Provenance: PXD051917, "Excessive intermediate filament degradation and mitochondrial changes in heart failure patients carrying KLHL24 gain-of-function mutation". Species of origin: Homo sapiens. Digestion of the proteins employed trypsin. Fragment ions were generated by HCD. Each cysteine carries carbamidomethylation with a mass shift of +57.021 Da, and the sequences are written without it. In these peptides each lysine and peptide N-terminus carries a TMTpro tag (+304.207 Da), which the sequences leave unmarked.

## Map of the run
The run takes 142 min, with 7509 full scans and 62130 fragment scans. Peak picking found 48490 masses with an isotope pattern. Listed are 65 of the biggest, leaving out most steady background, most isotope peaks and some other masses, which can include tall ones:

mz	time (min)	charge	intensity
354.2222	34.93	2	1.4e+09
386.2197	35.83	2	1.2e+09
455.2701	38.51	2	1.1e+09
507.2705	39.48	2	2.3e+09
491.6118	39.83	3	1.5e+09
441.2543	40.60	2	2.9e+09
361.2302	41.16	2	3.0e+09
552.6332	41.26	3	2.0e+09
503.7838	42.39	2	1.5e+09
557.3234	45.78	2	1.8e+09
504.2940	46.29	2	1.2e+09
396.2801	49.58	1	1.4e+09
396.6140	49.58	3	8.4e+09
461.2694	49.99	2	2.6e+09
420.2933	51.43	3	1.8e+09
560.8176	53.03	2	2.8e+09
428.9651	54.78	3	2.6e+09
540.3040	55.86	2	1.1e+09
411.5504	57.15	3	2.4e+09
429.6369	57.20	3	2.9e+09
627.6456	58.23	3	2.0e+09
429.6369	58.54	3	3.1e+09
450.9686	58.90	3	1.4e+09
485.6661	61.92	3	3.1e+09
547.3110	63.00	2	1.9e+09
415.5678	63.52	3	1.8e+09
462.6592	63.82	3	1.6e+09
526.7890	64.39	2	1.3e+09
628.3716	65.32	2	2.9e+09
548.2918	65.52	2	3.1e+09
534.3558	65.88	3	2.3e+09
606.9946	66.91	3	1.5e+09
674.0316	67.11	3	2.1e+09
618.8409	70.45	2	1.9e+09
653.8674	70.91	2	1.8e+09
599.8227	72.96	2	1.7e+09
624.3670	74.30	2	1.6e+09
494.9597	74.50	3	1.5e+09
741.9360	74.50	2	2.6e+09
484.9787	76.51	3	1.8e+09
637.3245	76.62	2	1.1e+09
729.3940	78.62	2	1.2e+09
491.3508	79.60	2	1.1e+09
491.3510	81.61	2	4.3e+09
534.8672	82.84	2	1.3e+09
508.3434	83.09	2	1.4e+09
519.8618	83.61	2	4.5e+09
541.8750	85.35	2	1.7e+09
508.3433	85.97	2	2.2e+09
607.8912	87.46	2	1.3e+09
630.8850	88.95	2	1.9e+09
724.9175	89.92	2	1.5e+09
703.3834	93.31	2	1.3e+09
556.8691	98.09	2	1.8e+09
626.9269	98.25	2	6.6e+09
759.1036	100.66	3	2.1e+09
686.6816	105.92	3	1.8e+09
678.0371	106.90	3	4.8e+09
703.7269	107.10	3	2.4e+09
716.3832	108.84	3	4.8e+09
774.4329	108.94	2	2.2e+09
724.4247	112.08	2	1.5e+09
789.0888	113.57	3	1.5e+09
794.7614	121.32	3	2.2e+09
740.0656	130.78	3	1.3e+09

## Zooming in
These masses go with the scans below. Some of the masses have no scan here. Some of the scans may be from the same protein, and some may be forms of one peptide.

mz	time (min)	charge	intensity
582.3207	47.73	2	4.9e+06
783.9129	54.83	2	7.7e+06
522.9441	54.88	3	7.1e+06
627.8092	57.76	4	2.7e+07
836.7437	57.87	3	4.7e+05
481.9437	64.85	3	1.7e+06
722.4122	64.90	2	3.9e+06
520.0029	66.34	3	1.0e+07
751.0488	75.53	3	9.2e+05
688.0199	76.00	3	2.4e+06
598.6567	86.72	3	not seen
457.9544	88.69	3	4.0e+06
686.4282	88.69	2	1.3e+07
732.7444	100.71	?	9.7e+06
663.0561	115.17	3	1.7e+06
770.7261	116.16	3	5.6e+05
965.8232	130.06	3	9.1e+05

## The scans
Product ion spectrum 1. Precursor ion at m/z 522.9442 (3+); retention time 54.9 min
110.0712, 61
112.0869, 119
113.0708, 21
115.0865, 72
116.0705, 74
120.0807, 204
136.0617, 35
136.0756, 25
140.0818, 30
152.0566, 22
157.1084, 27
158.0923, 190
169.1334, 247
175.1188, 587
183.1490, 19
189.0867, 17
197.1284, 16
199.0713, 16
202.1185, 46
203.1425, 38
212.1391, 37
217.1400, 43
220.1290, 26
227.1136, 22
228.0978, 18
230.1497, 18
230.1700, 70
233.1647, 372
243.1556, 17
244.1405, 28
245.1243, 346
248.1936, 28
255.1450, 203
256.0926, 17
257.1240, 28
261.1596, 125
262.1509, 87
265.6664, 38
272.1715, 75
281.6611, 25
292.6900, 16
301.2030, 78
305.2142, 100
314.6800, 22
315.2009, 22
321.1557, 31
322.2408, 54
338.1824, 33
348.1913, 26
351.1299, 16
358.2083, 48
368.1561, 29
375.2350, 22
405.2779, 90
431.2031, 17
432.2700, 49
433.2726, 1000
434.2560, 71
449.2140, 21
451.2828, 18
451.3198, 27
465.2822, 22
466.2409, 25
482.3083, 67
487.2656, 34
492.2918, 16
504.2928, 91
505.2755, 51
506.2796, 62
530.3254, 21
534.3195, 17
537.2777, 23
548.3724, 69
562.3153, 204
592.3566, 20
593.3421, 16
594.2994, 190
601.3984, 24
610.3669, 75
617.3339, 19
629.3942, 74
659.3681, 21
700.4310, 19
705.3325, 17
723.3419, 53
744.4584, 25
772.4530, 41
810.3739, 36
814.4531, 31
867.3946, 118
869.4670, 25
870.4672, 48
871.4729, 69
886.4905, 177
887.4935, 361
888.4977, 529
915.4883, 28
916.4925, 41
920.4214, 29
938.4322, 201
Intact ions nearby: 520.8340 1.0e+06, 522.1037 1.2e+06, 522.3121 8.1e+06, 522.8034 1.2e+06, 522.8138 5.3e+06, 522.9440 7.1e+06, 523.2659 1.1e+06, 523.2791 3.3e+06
Peak assignments:
175.1188: y1 +R
338.1824: y2 +Y
466.2409: y3 +Q
537.2777: y4 +A
594.2994: y5 +G
723.3419: y6 +E
810.3739: y7 +S
867.3946: y8 +G
938.4322: y9 +A
433.2726: b1 +Q
530.3254: b2 +P
629.3942: b3 +V
700.4310: b4 +A
157.1084: y1-18
158.0923: y1-17
321.1557: y2-17
449.2140: y3-17
705.3325: y6-18
920.4214: y9-18
405.2779: a1
601.3984: a3
257.1240: int(GAQ)
112.0869: imm. R-17
136.0756: imm. Y
305.2142: cleaved tag
Peptide call: QPVAGSEGAQYR - firm, 99%
From: Testin (TES, Q9UGI8)

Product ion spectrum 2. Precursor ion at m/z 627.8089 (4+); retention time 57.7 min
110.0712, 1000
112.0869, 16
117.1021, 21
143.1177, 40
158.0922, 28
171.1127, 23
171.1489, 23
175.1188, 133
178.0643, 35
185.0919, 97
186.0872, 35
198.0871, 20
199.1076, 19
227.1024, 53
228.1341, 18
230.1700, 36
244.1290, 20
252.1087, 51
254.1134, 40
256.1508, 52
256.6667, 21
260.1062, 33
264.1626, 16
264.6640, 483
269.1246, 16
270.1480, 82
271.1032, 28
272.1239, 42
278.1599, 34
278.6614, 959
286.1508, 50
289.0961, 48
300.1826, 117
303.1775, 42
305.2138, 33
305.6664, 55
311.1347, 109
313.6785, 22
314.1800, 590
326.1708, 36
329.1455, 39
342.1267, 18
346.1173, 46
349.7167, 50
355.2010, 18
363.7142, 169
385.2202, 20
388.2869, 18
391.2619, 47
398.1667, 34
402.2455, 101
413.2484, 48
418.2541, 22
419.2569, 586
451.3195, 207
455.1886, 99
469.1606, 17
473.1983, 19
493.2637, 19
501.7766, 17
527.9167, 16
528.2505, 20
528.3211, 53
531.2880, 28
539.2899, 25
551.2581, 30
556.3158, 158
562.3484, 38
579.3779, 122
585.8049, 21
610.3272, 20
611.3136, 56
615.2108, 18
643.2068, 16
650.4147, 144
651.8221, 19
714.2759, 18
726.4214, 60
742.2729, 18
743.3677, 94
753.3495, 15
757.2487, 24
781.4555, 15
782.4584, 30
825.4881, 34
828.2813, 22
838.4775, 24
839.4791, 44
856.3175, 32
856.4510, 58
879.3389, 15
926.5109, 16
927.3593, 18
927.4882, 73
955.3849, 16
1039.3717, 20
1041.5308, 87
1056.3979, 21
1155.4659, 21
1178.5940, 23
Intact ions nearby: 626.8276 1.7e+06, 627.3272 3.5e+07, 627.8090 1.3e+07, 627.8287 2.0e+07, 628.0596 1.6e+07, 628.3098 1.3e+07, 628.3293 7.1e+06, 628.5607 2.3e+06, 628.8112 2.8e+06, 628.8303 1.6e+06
Peak assignments:
175.1188: y1 +R
303.1775: y2 +Q
402.2455: y3 +V
531.2880: y4 +E
743.3677: y6 +DP
856.4510: y7 +I
927.4882: y8 +A
1041.5308: y9 +N
1178.5940: y10 +H
419.2569: b1 +N
556.3158: b2 +H
278.6614: b2^2+
314.1800: b3^2+ +A
726.4214: b4 +V
363.7142: b4^2+
825.4881: b5 +V
413.2484: b5^2+
493.2637: b6^2+ +C
585.8049: b8^2+ +QG
527.9167: b11^3+ +CHN
158.0922: y1-17
286.1508: y2-17
385.2202: y3-17
611.3136: y5-17
753.3495: y13-18^2+
539.2899: b2-17
270.1480: b2-17^2+
610.3272: b3-17
305.6664: b3-17^2+
355.2010: b4-17^2+
391.2619: a1
528.3211: a2
143.1177: int(AV-28)
171.1127: int(AV)
186.0872: int(QG)
199.1076: int(PE-28)
227.1024: int(PE)
228.1341: int(VQ)
252.1087: int(HN)
260.1062: int(VC)
289.0961: int(CQ)
326.1708: int(IDP)
342.1267: int(DPE)
346.1173: int(CQG)
469.1606: int(GCHN)
110.0712: imm. H
112.0869: imm. R-17
305.2138: cleaved tag
528.2505: b11^3+ isotope
Peptide call: NHAVVCQGCHNAIDPEVQR - firm, 99%
From: Testin (TES, Q9UGI8)

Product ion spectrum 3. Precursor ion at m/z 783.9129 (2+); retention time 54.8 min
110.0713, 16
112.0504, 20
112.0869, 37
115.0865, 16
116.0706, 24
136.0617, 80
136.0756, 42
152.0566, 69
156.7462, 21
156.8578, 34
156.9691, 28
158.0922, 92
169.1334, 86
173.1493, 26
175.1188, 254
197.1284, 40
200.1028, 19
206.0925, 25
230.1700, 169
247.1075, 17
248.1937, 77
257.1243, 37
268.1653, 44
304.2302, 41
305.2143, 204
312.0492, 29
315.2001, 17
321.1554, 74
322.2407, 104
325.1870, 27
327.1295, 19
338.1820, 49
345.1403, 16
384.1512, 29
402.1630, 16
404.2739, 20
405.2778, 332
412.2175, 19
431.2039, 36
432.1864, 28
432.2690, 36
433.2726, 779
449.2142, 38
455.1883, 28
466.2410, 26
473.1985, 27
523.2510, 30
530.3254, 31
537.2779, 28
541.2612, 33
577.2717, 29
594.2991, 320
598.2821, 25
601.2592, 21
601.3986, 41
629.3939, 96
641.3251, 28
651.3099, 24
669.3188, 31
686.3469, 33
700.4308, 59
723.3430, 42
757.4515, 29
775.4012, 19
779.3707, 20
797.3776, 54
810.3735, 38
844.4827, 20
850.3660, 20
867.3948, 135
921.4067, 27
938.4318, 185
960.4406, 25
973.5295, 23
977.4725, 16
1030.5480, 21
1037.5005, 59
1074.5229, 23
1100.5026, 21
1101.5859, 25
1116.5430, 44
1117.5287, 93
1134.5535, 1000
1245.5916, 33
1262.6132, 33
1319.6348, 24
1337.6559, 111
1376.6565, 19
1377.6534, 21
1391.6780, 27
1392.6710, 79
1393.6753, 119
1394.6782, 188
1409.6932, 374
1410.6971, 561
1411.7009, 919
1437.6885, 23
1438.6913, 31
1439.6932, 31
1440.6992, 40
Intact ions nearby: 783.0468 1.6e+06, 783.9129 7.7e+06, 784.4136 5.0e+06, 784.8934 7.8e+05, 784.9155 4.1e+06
Same neutral mass as scan 1, at another charge and at about the same time. The peaks in common include scan 1's y2, y3, y4, y5, y6, y7, y8 and y9.
Peak assignments:
175.1188: y1 +R
338.1820: y2 +Y
466.2410: y3 +Q
537.2779: y4 +A
594.2991: y5 +G
723.3430: y6 +E
810.3735: y7 +S
867.3948: y8 +G
938.4318: y9 +A
1037.5005: y10 +V
1134.5535: y11 +P
433.2726: b1 +Q
530.3254: b2 +P
629.3939: b3 +V
700.4308: b4 +A
757.4515: b5 +G
844.4827: b6 +S
973.5295: b7 +E
1030.5480: b8 +G
1101.5859: b9 +A
158.0922: y1-17
321.1554: y2-17
449.2142: y3-17
577.2717: y5-17
850.3660: y8-17
921.4067: y9-17
1116.5430: y11-18
1117.5287: y11-17
405.2778: a1
601.3986: a3
775.4012: precursor-17^2+
169.1334: int(PV-28)
197.1284: int(PV)
200.1028: int(AQ)
257.1243: int(GAQ)
268.1653: int(PVA)
325.1870: int(PVAG)
345.1403: int(AGSE)
412.2175: int(PVAGS)
541.2612: int(PVAGSE)
112.0869: imm. R-17
136.0756: imm. Y
305.2143: cleaved tag
Peptide call: QPVAGSEGAQYR - firm, 99%
From: Testin (TES, Q9UGI8)

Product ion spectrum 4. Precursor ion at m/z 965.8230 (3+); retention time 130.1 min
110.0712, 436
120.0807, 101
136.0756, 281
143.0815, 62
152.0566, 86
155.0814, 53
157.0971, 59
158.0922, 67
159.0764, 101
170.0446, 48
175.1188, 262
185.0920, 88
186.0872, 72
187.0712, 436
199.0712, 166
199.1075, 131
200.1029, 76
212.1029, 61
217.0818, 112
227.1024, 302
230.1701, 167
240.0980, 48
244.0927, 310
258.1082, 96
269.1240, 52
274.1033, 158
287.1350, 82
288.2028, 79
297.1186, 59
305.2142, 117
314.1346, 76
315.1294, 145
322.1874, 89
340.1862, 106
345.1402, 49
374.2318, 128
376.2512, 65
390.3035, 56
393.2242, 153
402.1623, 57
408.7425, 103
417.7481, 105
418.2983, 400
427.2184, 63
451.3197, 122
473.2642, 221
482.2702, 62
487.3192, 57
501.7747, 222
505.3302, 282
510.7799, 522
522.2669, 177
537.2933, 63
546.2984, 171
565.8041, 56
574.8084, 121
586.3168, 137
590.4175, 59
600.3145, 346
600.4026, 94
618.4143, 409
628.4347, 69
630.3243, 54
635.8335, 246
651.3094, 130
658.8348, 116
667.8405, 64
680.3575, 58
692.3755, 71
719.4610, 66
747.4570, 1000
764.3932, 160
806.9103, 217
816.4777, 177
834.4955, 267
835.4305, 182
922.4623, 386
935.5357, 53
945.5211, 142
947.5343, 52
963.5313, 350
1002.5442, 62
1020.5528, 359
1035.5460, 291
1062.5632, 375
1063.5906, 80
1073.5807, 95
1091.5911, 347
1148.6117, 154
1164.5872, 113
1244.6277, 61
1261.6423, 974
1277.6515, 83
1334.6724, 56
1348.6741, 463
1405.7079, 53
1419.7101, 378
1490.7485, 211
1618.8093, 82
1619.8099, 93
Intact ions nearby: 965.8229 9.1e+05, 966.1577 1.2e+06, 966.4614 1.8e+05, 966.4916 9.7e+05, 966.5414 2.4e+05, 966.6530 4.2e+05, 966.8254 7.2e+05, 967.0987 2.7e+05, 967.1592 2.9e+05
Peak assignments:
175.1188: y1 +R
322.1874: y2 +F
393.2242: y3 +A
522.2669: y4 +E
651.3094: y5 +E
764.3932: y6 +L
835.4305: y7 +A
922.4623: y8 +S
1035.5460: y9 +L
1164.5872: y10 +E
1261.6423: y11 +P
1348.6741: y12 +S
1419.7101: y13 +A
1490.7485: y14 +A
1618.8093: y16 +GA
418.2983: b1 +L
505.3302: b2 +S
618.4143: b3 +L
747.4570: b4 +E
834.4955: b5 +S
963.5313: b6 +E
1020.5528: b7 +G
1091.5911: b8 +A
1148.6117: b9 +G
1277.6515: b10 +E
1334.6724: b11 +G
1405.7079: b12 +A
158.0922: y1-17
487.3192: b2-18
600.4026: b3-18
816.4777: b5-18
945.5211: b6-18
1002.5442: b7-18
1073.5807: b8-18
390.3035: a1
590.4175: a3
719.4610: a4
935.5357: a6
1063.5906: a8
143.0815: int(AA)
157.0971: int(SP-28)
159.0764: int(AS)
185.0920: int(SP)
186.0872: int(GAG)
187.0712: int(EG)
199.0712: int(ES-18)
199.1075: int(PE-28)
200.1029: int(GAA)
217.0818: int(ES)
227.1024: int(PE)
240.0980: int(EGA-18)
244.0927: int(GEG)
258.1082: int(EGA)
274.1033: int(SEG)
314.1346: int(SPE)
315.1294: int(EGAG)
340.1862: int(PEL)
345.1402: int(SEGA)
427.2184: int(SPEL)
120.0807: imm. F
305.2142: cleaved tag
1619.8099: y16 isotope
Peptide call: LSLESEGAGEGAAASPELSALEEAFR - firm, 99%
From: Tubulin polymerization-promoting protein (TPPP, O94811)

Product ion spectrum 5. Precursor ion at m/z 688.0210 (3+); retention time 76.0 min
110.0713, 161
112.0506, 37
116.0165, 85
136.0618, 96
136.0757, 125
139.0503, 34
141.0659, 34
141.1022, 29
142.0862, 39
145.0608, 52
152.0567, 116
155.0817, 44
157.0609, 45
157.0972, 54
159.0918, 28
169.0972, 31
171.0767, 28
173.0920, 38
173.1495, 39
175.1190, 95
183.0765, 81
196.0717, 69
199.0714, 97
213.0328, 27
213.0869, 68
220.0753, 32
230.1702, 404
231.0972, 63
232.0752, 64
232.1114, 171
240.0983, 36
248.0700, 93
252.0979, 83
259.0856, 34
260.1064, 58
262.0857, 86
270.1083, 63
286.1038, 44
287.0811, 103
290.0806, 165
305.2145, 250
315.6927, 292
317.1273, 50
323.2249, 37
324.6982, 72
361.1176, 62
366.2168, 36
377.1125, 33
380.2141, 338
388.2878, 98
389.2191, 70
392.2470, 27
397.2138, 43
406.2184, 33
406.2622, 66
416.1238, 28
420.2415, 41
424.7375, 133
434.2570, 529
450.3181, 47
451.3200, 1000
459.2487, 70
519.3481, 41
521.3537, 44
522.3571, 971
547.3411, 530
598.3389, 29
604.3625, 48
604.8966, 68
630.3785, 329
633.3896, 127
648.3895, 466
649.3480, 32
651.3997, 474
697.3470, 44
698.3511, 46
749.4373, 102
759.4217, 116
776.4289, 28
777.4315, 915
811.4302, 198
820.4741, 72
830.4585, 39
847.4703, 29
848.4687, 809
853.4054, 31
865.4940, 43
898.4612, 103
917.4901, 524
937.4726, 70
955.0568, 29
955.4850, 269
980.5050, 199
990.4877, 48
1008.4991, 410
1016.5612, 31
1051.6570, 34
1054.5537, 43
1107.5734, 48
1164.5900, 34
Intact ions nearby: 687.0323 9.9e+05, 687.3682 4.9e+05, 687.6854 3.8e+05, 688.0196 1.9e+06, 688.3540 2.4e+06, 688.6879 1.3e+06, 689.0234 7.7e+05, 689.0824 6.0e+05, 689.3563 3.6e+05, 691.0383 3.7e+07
Peak assignments:
451.3200: y1 +K
522.3571: y2 +A
651.3997: y3 +E
811.4302: y4 +C
406.2184: y4^2+
898.4612: y5 +S
955.4850: y6 +G
1054.5537: y7 +V
434.2570: b1 +E
547.3411: b2 +I
648.3895: b3 +T
777.4315: b4 +E
848.4687: b5 +A
1008.4991: b6 +C
1107.5734: b7 +V
1164.5900: b8 +G
633.3896: y3-18
397.2138: y4-18^2+
937.4726: y6-18
630.3785: b3-18
759.4217: b4-18
830.4585: b5-18
990.4877: b6-18
406.2622: a1
519.3481: a2
749.4373: a4
820.4741: a5
980.5050: a6
145.0608: int(GS)
157.0972: int(VG)
213.0869: int(TE-18)
220.0753: int(SC-28)
231.0972: int(TE)
232.0752: int(AC)
232.1114: int(CV-28)
248.0700: int(SC)
260.1064: int(CV)
262.0857: int(CE-28)
290.0806: int(CE)
317.1273: int(CVG)
361.1176: int(EAC)
377.1125: int(SCE)
305.2145: cleaved tag
Peptide call: EITEACVGSCEAK - firm, 99%
From: Transcription initiation factor TFIID subunit 6 (TAF6, P49848)

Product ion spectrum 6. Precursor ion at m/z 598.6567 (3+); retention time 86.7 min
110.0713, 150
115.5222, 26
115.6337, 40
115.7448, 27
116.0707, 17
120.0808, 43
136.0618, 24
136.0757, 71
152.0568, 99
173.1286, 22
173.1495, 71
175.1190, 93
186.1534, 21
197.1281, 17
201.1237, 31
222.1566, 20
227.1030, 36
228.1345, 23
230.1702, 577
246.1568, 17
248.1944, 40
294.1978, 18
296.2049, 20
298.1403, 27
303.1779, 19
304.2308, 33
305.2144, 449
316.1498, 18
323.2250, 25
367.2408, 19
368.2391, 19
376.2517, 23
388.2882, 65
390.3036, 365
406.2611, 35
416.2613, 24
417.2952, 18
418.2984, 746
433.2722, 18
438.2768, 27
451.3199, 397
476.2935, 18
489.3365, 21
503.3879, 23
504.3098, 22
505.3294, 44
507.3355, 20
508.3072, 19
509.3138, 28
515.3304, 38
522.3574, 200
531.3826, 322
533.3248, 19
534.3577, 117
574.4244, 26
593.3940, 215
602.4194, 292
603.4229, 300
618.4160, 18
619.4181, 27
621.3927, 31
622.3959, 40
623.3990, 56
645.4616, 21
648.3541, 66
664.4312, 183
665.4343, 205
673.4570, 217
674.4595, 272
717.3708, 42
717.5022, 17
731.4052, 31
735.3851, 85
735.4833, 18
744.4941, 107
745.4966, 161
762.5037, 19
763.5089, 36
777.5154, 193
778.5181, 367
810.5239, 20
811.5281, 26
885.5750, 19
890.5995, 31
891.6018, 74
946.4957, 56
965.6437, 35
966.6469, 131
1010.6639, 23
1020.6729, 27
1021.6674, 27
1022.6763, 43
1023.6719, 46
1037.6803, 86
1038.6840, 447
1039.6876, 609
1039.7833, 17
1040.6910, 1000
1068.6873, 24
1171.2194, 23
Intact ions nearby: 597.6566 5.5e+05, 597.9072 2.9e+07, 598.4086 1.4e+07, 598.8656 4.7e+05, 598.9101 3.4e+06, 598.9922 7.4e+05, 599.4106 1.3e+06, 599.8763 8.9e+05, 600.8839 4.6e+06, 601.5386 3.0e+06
Peak assignments:
175.1190: y1 +R
303.1779: y2 +Q
416.2613: y3 +I
515.3304: y4 +V
731.4052: y6 +SE
946.4957: y9 +GGT
418.2984: b1 +L
533.3248: b2 +D
648.3541: b3 +D
735.3851: b4 +S
717.3708: b4-18
390.3036: a1
505.3294: a2
305.2144: cleaved tag
Peptide call: LDDSLGGTSEVIQR - firm, 99%
From: Paired amphipathic helix protein Sin3b (SIN3B, O75182)

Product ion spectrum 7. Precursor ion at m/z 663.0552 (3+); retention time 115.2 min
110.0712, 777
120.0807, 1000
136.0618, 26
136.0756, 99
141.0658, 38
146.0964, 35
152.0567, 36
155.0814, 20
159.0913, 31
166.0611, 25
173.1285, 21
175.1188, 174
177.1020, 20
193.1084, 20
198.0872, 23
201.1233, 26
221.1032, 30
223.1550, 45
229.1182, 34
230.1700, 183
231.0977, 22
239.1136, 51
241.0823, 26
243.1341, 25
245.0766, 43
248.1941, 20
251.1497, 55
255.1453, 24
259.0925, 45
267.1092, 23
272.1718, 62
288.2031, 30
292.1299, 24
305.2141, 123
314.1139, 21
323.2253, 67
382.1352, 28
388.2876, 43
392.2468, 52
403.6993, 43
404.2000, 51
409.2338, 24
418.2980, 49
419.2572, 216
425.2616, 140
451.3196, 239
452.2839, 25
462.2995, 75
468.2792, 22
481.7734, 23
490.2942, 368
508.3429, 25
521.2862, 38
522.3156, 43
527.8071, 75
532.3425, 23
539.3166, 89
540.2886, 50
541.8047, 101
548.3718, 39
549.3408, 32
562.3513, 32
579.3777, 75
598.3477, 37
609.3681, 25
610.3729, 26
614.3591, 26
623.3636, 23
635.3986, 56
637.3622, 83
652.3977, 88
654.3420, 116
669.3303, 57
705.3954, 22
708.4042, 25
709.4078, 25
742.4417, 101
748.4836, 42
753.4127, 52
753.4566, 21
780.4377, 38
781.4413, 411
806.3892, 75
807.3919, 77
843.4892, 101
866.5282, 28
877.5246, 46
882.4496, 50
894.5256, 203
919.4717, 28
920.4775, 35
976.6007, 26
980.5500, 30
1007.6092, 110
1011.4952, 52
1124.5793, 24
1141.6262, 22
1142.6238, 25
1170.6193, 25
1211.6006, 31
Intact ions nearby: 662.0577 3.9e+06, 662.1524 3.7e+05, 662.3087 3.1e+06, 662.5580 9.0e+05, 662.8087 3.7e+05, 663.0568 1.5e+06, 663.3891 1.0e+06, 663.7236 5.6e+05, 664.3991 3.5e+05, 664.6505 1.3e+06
Peak assignments:
451.3196: y1 +K
579.3777: y2 +Q
742.4417: y3 +Y
843.4892: y4 +T
980.5500: y5 +H
392.2468: b1 +S
539.3166: b2 +F
652.3977: b3 +L
781.4413: b4 +E
894.5256: b5 +I
1007.6092: b6 +L
623.3636: b8^2+ +HT
562.3513: y2-17
481.7734: y5-18^2+
614.3591: b8-18^2+
866.5282: a5
221.1032: int(HT-18)
223.1550: int(LH-28)
239.1136: int(HT)
243.1341: int(LE)
251.1497: int(LH)
292.1299: int(YQ)
110.0712: imm. H
120.0807: imm. F
136.0756: imm. Y
305.2141: cleaved tag
Peptide call: SFLEILHTYQK - firm, 99%
From: Paired amphipathic helix protein Sin3b (SIN3B, O75182)

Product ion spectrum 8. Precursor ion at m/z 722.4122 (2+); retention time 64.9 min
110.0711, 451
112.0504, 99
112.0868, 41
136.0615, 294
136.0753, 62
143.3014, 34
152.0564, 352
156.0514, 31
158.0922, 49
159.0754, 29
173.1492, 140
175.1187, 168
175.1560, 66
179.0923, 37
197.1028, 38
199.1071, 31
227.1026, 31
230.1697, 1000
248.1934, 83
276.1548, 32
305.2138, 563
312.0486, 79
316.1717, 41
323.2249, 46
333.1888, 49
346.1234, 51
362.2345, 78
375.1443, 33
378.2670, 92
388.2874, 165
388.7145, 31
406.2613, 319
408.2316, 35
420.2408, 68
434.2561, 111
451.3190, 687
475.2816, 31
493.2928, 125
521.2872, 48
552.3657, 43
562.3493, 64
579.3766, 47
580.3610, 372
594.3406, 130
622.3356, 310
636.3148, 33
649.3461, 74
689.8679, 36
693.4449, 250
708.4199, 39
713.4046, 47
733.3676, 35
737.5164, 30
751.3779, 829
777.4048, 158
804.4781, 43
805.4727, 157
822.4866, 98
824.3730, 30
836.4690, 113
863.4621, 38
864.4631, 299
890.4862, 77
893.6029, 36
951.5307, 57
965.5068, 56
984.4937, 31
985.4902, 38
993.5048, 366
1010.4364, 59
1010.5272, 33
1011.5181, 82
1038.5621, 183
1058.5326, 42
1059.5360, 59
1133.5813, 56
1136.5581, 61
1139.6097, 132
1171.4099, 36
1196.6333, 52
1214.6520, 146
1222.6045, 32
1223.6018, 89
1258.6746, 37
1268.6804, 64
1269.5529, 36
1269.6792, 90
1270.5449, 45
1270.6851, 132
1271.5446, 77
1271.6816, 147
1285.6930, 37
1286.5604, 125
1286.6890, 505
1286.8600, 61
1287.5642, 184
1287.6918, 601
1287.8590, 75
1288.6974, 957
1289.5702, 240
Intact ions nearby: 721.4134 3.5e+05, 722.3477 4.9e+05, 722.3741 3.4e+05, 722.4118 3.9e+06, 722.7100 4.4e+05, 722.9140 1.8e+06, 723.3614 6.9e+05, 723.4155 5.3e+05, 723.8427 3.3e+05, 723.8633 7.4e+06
Peak assignments:
451.3190: y1 +K
580.3610: y2 +E
693.4449: y3 +I
822.4866: y4 +E
951.5307: y5 +E
1038.5621: y6 +S
406.2613: b1 +T
493.2928: b2 +S
622.3356: b3 +E
751.3779: b4 +E
864.4631: b5 +I
993.5048: b6 +E
562.3493: y2-18
804.4781: y4-18
475.2816: b2-18
733.3676: b4-18
378.2670: a1
594.3406: a3
836.4690: a5
965.5068: a6
713.4046: precursor-18^2+
346.1234: int(SEE)
305.2138: cleaved tag
Peptide call: TSEEIEK - firm, 99%
From: Glycerol kinase 3 (GK3, Q14409) (or a close relative)
Likely co-fragmented peptide: ESQQLMDSHPEQK [z=3] - b2 521.2872, y2 579.3766, b3 649.3461, y3 708.4199, b4 777.4048, y4 805.4727, b5 890.4862, b7 1136.5581

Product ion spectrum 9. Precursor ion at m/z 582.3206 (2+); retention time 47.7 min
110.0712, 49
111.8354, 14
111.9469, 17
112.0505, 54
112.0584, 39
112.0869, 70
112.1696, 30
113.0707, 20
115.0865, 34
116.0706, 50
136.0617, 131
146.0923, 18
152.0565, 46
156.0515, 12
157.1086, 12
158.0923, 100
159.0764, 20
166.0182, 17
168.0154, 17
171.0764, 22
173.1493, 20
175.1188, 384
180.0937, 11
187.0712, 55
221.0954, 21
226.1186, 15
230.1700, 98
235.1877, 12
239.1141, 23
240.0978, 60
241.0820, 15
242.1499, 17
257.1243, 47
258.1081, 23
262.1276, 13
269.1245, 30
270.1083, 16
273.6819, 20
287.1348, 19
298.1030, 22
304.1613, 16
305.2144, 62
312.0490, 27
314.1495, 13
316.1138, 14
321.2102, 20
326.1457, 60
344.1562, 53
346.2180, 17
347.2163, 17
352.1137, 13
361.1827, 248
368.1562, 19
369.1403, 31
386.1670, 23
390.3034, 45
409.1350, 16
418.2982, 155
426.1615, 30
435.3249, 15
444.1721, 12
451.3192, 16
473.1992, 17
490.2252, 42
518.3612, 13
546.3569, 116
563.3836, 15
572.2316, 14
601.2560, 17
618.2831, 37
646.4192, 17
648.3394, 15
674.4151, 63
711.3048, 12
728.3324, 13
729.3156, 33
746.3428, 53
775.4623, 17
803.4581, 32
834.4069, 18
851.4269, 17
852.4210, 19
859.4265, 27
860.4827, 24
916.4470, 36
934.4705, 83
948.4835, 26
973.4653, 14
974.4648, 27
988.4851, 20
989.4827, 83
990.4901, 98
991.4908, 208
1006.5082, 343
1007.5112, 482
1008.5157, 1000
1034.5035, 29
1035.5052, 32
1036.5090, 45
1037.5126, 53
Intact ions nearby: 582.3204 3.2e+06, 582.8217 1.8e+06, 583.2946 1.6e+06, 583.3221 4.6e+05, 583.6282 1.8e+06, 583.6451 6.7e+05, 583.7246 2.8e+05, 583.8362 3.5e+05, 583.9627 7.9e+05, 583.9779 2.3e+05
Peak assignments:
175.1188: y1 +R
304.1613: y2 +E
361.1827: y3 +G
490.2252: y4 +E
618.2831: y5 +Q
746.3428: y6 +Q
418.2982: b1 +L
546.3569: b2 +Q
674.4151: b3 +Q
803.4581: b4 +E
860.4827: b5 +G
157.1086: y1-18
158.0923: y1-17
287.1348: y2-17
344.1562: y3-17
473.1992: y4-17
601.2560: y5-17
728.3324: y6-18
729.3156: y6-17
390.3034: a1
518.3612: a2
646.4192: a3
775.4623: a4
298.1030: int(EGE-18)
316.1138: int(EGE)
368.1562: int(QQE-18)
386.1670: int(QQE)
444.1721: int(QEGE)
112.0869: imm. R-17
305.2144: cleaved tag
Peptide call: LQQEGER - firm, 99%
From: Transcription initiation factor TFIID subunit 6 (TAF6, P49848)

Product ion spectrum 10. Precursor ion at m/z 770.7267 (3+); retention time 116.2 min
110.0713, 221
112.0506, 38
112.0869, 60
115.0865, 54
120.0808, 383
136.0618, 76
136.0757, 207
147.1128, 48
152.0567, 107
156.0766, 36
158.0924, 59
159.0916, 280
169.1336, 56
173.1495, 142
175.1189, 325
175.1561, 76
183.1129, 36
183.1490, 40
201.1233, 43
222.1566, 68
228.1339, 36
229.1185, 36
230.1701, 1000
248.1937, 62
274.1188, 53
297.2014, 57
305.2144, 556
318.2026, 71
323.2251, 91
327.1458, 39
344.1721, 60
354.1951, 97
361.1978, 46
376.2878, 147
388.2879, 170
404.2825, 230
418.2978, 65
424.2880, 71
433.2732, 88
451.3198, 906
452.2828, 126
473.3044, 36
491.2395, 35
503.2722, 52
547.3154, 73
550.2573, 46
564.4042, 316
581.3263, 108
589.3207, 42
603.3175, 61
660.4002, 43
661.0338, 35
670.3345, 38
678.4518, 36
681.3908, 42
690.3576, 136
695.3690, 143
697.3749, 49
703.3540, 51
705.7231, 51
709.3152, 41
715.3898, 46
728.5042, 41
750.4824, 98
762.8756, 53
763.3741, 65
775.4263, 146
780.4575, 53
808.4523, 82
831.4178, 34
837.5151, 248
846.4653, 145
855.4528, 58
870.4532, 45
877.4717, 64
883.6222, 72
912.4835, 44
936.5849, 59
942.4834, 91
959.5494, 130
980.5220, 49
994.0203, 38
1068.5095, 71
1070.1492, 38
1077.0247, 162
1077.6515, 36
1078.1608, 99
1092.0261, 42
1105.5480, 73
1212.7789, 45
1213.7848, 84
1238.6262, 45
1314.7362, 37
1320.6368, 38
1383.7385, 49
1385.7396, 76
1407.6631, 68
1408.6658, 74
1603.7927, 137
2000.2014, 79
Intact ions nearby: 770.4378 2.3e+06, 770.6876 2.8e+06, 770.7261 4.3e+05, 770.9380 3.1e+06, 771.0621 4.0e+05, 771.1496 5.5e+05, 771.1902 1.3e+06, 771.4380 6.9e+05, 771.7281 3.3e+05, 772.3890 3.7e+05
Peak assignments:
175.1189: y1 +R
361.1978: y2 +W
855.4528: y6
942.4834: y7 +S
1105.5480: y8 +Y
1320.6368: y10 +SQ
1407.6631: y11 +S
1603.7927: y13 +PV
354.1951: b3^2+ +MRD
603.3175: b8^2+
158.0924: y1-17
344.1721: y2-17
491.2395: y3-17
690.3576: b3-17
762.8756: b11-18^2+
763.3741: b11-17^2+
112.0869: imm. R-17
120.0808: imm. F
136.0757: imm. Y
159.0916: imm. W
305.2144: cleaved tag
1408.6658: y11 isotope
Peptide call: MRDPVSSQYSSFLFWR - firm, 99%
From: Protein AF1q (MLLT11, Q13015)

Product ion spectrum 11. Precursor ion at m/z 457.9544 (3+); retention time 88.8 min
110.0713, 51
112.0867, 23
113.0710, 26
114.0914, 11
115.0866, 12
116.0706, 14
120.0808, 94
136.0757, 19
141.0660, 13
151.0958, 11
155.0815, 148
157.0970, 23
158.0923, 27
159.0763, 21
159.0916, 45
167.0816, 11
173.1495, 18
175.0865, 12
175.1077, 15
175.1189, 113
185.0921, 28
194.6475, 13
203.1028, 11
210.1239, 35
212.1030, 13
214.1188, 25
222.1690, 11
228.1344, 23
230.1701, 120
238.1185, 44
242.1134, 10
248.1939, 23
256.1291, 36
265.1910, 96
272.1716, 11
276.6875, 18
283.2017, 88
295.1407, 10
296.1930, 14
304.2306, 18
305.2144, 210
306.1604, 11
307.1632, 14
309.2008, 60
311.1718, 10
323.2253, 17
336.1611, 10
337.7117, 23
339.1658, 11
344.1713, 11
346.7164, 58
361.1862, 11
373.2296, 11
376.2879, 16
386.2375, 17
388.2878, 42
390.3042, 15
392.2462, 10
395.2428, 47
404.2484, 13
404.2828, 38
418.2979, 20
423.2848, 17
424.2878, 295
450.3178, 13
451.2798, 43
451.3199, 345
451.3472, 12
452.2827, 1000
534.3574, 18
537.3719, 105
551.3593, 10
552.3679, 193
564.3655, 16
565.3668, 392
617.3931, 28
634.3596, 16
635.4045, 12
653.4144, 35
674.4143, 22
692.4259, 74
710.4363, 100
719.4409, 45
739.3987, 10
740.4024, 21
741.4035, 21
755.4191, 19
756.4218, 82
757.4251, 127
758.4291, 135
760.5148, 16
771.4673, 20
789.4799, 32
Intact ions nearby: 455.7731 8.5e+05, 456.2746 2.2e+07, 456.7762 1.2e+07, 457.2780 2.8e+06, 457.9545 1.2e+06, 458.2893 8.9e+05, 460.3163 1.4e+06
Peak assignments:
451.3199: y1 +K
552.3679: y2 +T
276.6875: y2^2+
653.4144: y3 +T
710.4363: y4 +G
404.2484: y5^2+ +P
452.2827: b1 +F
565.3668: b2 +I
719.4409: b4 +PG
534.3574: y2-18
635.4045: y3-18
692.4259: y4-18
346.7164: y4-18^2+
789.4799: y5-18
395.2428: y5-18^2+
424.2878: a1
537.3719: a2
141.0660: int(GT-18)
155.0815: int(PG)
159.0763: int(GT)
175.1077: int(TT-28)
185.0921: int(TT-18)
203.1028: int(TT)
238.1185: int(PGT-18)
256.1291: int(PGT)
120.0808: imm. F
305.2144: cleaved tag
Peptide call: FIPGTTK - firm, 99%
From: Mitochondrial inner membrane protein Mpv17 (MPV17, P39210)

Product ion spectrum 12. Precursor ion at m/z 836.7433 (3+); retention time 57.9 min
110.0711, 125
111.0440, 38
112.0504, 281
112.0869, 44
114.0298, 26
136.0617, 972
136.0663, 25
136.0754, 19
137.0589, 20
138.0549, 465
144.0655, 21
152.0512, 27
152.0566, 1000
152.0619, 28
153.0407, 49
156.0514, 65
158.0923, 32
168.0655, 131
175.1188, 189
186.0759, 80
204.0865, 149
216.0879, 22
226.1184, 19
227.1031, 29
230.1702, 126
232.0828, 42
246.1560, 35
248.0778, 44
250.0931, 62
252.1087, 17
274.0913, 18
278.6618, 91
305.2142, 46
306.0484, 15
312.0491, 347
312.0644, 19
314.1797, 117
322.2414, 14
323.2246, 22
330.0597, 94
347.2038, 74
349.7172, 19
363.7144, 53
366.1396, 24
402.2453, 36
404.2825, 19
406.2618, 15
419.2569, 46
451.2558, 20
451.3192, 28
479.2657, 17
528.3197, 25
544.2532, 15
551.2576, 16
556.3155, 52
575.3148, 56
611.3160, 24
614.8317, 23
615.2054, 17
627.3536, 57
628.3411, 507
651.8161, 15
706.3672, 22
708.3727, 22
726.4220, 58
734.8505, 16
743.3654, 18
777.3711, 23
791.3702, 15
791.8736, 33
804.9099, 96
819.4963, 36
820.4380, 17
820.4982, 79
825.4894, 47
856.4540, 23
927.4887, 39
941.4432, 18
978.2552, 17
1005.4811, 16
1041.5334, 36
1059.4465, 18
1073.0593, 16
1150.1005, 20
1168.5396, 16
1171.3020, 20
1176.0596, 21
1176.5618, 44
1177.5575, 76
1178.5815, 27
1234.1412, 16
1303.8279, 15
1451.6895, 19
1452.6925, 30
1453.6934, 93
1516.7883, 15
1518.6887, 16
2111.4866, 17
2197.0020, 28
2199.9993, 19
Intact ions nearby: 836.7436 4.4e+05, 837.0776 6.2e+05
The same neutral mass as scan 2, in a different charge state and at about the same time. Shared peaks include scan 2's b5, y1, y3, y6, y7, y8, y9 and y10.
Peak assignments:
175.1188: y1 +R
402.2453: y3 +VQ
628.3411: y5 +PE
743.3654: y6 +D
856.4540: y7 +I
927.4887: y8 +A
1041.5334: y9 +N
1178.5815: y10 +H
941.4432: y16^2+
419.2569: b1 +N
556.3155: b2 +H
278.6618: b2^2+
627.3536: b3 +A
314.1797: b3^2+
726.4220: b4 +V
363.7144: b4^2+
825.4894: b5 +V
791.3702: b11^2+
158.0923: y1-17
611.3160: y5-17
528.3197: a2
110.0711: imm. H
112.0869: imm. R-17
305.2142: cleaved tag
Peptide call: NHAVVCQGCHNAIDPEVQR - firm, 99%
From: Testin (TES, Q9UGI8)

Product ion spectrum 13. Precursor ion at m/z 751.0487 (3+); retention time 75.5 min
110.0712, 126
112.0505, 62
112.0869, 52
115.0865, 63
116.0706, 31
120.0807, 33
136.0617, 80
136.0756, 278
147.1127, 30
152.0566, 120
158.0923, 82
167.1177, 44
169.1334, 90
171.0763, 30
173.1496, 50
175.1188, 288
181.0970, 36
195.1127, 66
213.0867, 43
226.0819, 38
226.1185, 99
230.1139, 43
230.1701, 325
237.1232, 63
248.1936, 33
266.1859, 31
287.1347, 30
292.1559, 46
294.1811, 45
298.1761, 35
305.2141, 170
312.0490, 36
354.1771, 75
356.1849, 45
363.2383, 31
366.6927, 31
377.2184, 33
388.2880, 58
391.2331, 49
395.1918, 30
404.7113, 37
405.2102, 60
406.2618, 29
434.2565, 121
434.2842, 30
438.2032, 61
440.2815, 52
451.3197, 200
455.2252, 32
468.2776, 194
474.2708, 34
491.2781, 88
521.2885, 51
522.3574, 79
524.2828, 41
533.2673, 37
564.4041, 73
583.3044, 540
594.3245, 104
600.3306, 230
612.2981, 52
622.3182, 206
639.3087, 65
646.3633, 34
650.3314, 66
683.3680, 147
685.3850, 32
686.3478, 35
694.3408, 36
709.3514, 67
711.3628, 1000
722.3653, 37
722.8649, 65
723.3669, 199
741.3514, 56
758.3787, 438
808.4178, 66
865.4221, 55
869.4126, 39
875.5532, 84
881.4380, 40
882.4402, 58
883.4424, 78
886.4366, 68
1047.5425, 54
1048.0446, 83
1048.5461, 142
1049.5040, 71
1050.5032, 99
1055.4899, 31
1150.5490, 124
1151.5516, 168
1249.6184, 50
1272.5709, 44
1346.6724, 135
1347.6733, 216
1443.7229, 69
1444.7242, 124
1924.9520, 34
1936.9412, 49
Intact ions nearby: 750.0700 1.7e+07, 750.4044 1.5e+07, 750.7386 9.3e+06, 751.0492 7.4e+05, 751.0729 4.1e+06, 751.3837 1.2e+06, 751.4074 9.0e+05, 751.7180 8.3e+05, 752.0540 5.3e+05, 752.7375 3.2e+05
Peak assignments:
175.1188: y1 +R
405.2102: y3 +TE
533.2673: y4 +Q
758.3787: y6 +PQ
886.4366: y7 +Q
1049.5040: y8 +Y
1150.5490: y9 +T
1249.6184: y10 +V
1346.6724: y11 +P
1443.7229: y12 +P
722.3653: y12^2+
468.2776: b1 +Y
583.3044: b2 +D
711.3628: b3 +Q
808.4178: b4 +P
158.0923: y1-17
287.1347: y2-17
741.3514: y6-17
869.4126: y7-17
694.3408: b3-17
440.2815: a1
683.3680: a3
167.1177: int(PP-28)
195.1127: int(PP)
226.1185: int(QP)
230.1139: int(QT)
294.1811: int(PPV)
298.1761: int(PVT)
354.1771: int(QPQ)
391.2331: int(PPPV)
455.2252: int(PQQT)
686.3478: int(PPVTYQ)
112.0869: imm. R-17
136.0756: imm. Y
305.2141: cleaved tag
1151.5516: y9 isotope
1347.6733: y11 isotope
Peptide call: YDQPPPVTYQPQQTER - firm, 99%
From: Protein salvador homolog 1 (SAV1, Q9H4B6)

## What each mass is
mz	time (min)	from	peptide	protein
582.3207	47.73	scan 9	LQQEGER	TAF6
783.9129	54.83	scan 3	QPVAGSEGAQYR	TES
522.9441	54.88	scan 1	QPVAGSEGAQYR	TES
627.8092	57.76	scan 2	NHAVVCQGCHNAIDPEVQR	TES
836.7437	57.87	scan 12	NHAVVCQGCHNAIDPEVQR	TES
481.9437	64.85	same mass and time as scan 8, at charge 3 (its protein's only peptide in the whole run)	TSEEIEK	GK3 (or a close relative) (rests on one peptide)
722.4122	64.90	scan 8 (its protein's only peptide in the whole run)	TSEEIEK	GK3 (or a close relative) (rests on one peptide)
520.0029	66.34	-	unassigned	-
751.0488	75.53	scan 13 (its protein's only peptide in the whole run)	YDQPPPVTYQPQQTER	SAV1 (rests on one peptide)
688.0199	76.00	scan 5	EITEACVGSCEAK	TAF6
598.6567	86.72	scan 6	LDDSLGGTSEVIQR	SIN3B
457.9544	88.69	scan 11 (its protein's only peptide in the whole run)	FIPGTTK	MPV17 (rests on one peptide)
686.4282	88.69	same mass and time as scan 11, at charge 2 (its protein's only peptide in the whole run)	FIPGTTK	MPV17 (rests on one peptide)
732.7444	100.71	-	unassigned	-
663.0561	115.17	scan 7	SFLEILHTYQK	SIN3B
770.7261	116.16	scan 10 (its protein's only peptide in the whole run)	MRDPVSSQYSSFLFWR	MLLT11 (rests on one peptide)
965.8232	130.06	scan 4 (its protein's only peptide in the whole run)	LSLESEGAGEGAAASPELSALEEAFR	TPPP (rests on one peptide)

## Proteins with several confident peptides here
- Scans 1, 2, 3 and 12: 2 peptides of Testin (TES, Q9UGI8). These scans cover residues 135-146 and 356-374 of its 421 residues.
- Scans 5 and 9: 2 peptides of Transcription initiation factor TFIID subunit 6 (TAF6, P49848). These scans cover residues 226-238 and 396-402 of its 677 residues.
- Scans 6 and 7: 2 peptides of Paired amphipathic helix protein Sin3b (SIN3B, O75182). These scans cover residues 185-195 and 528-541 of its 1162 residues.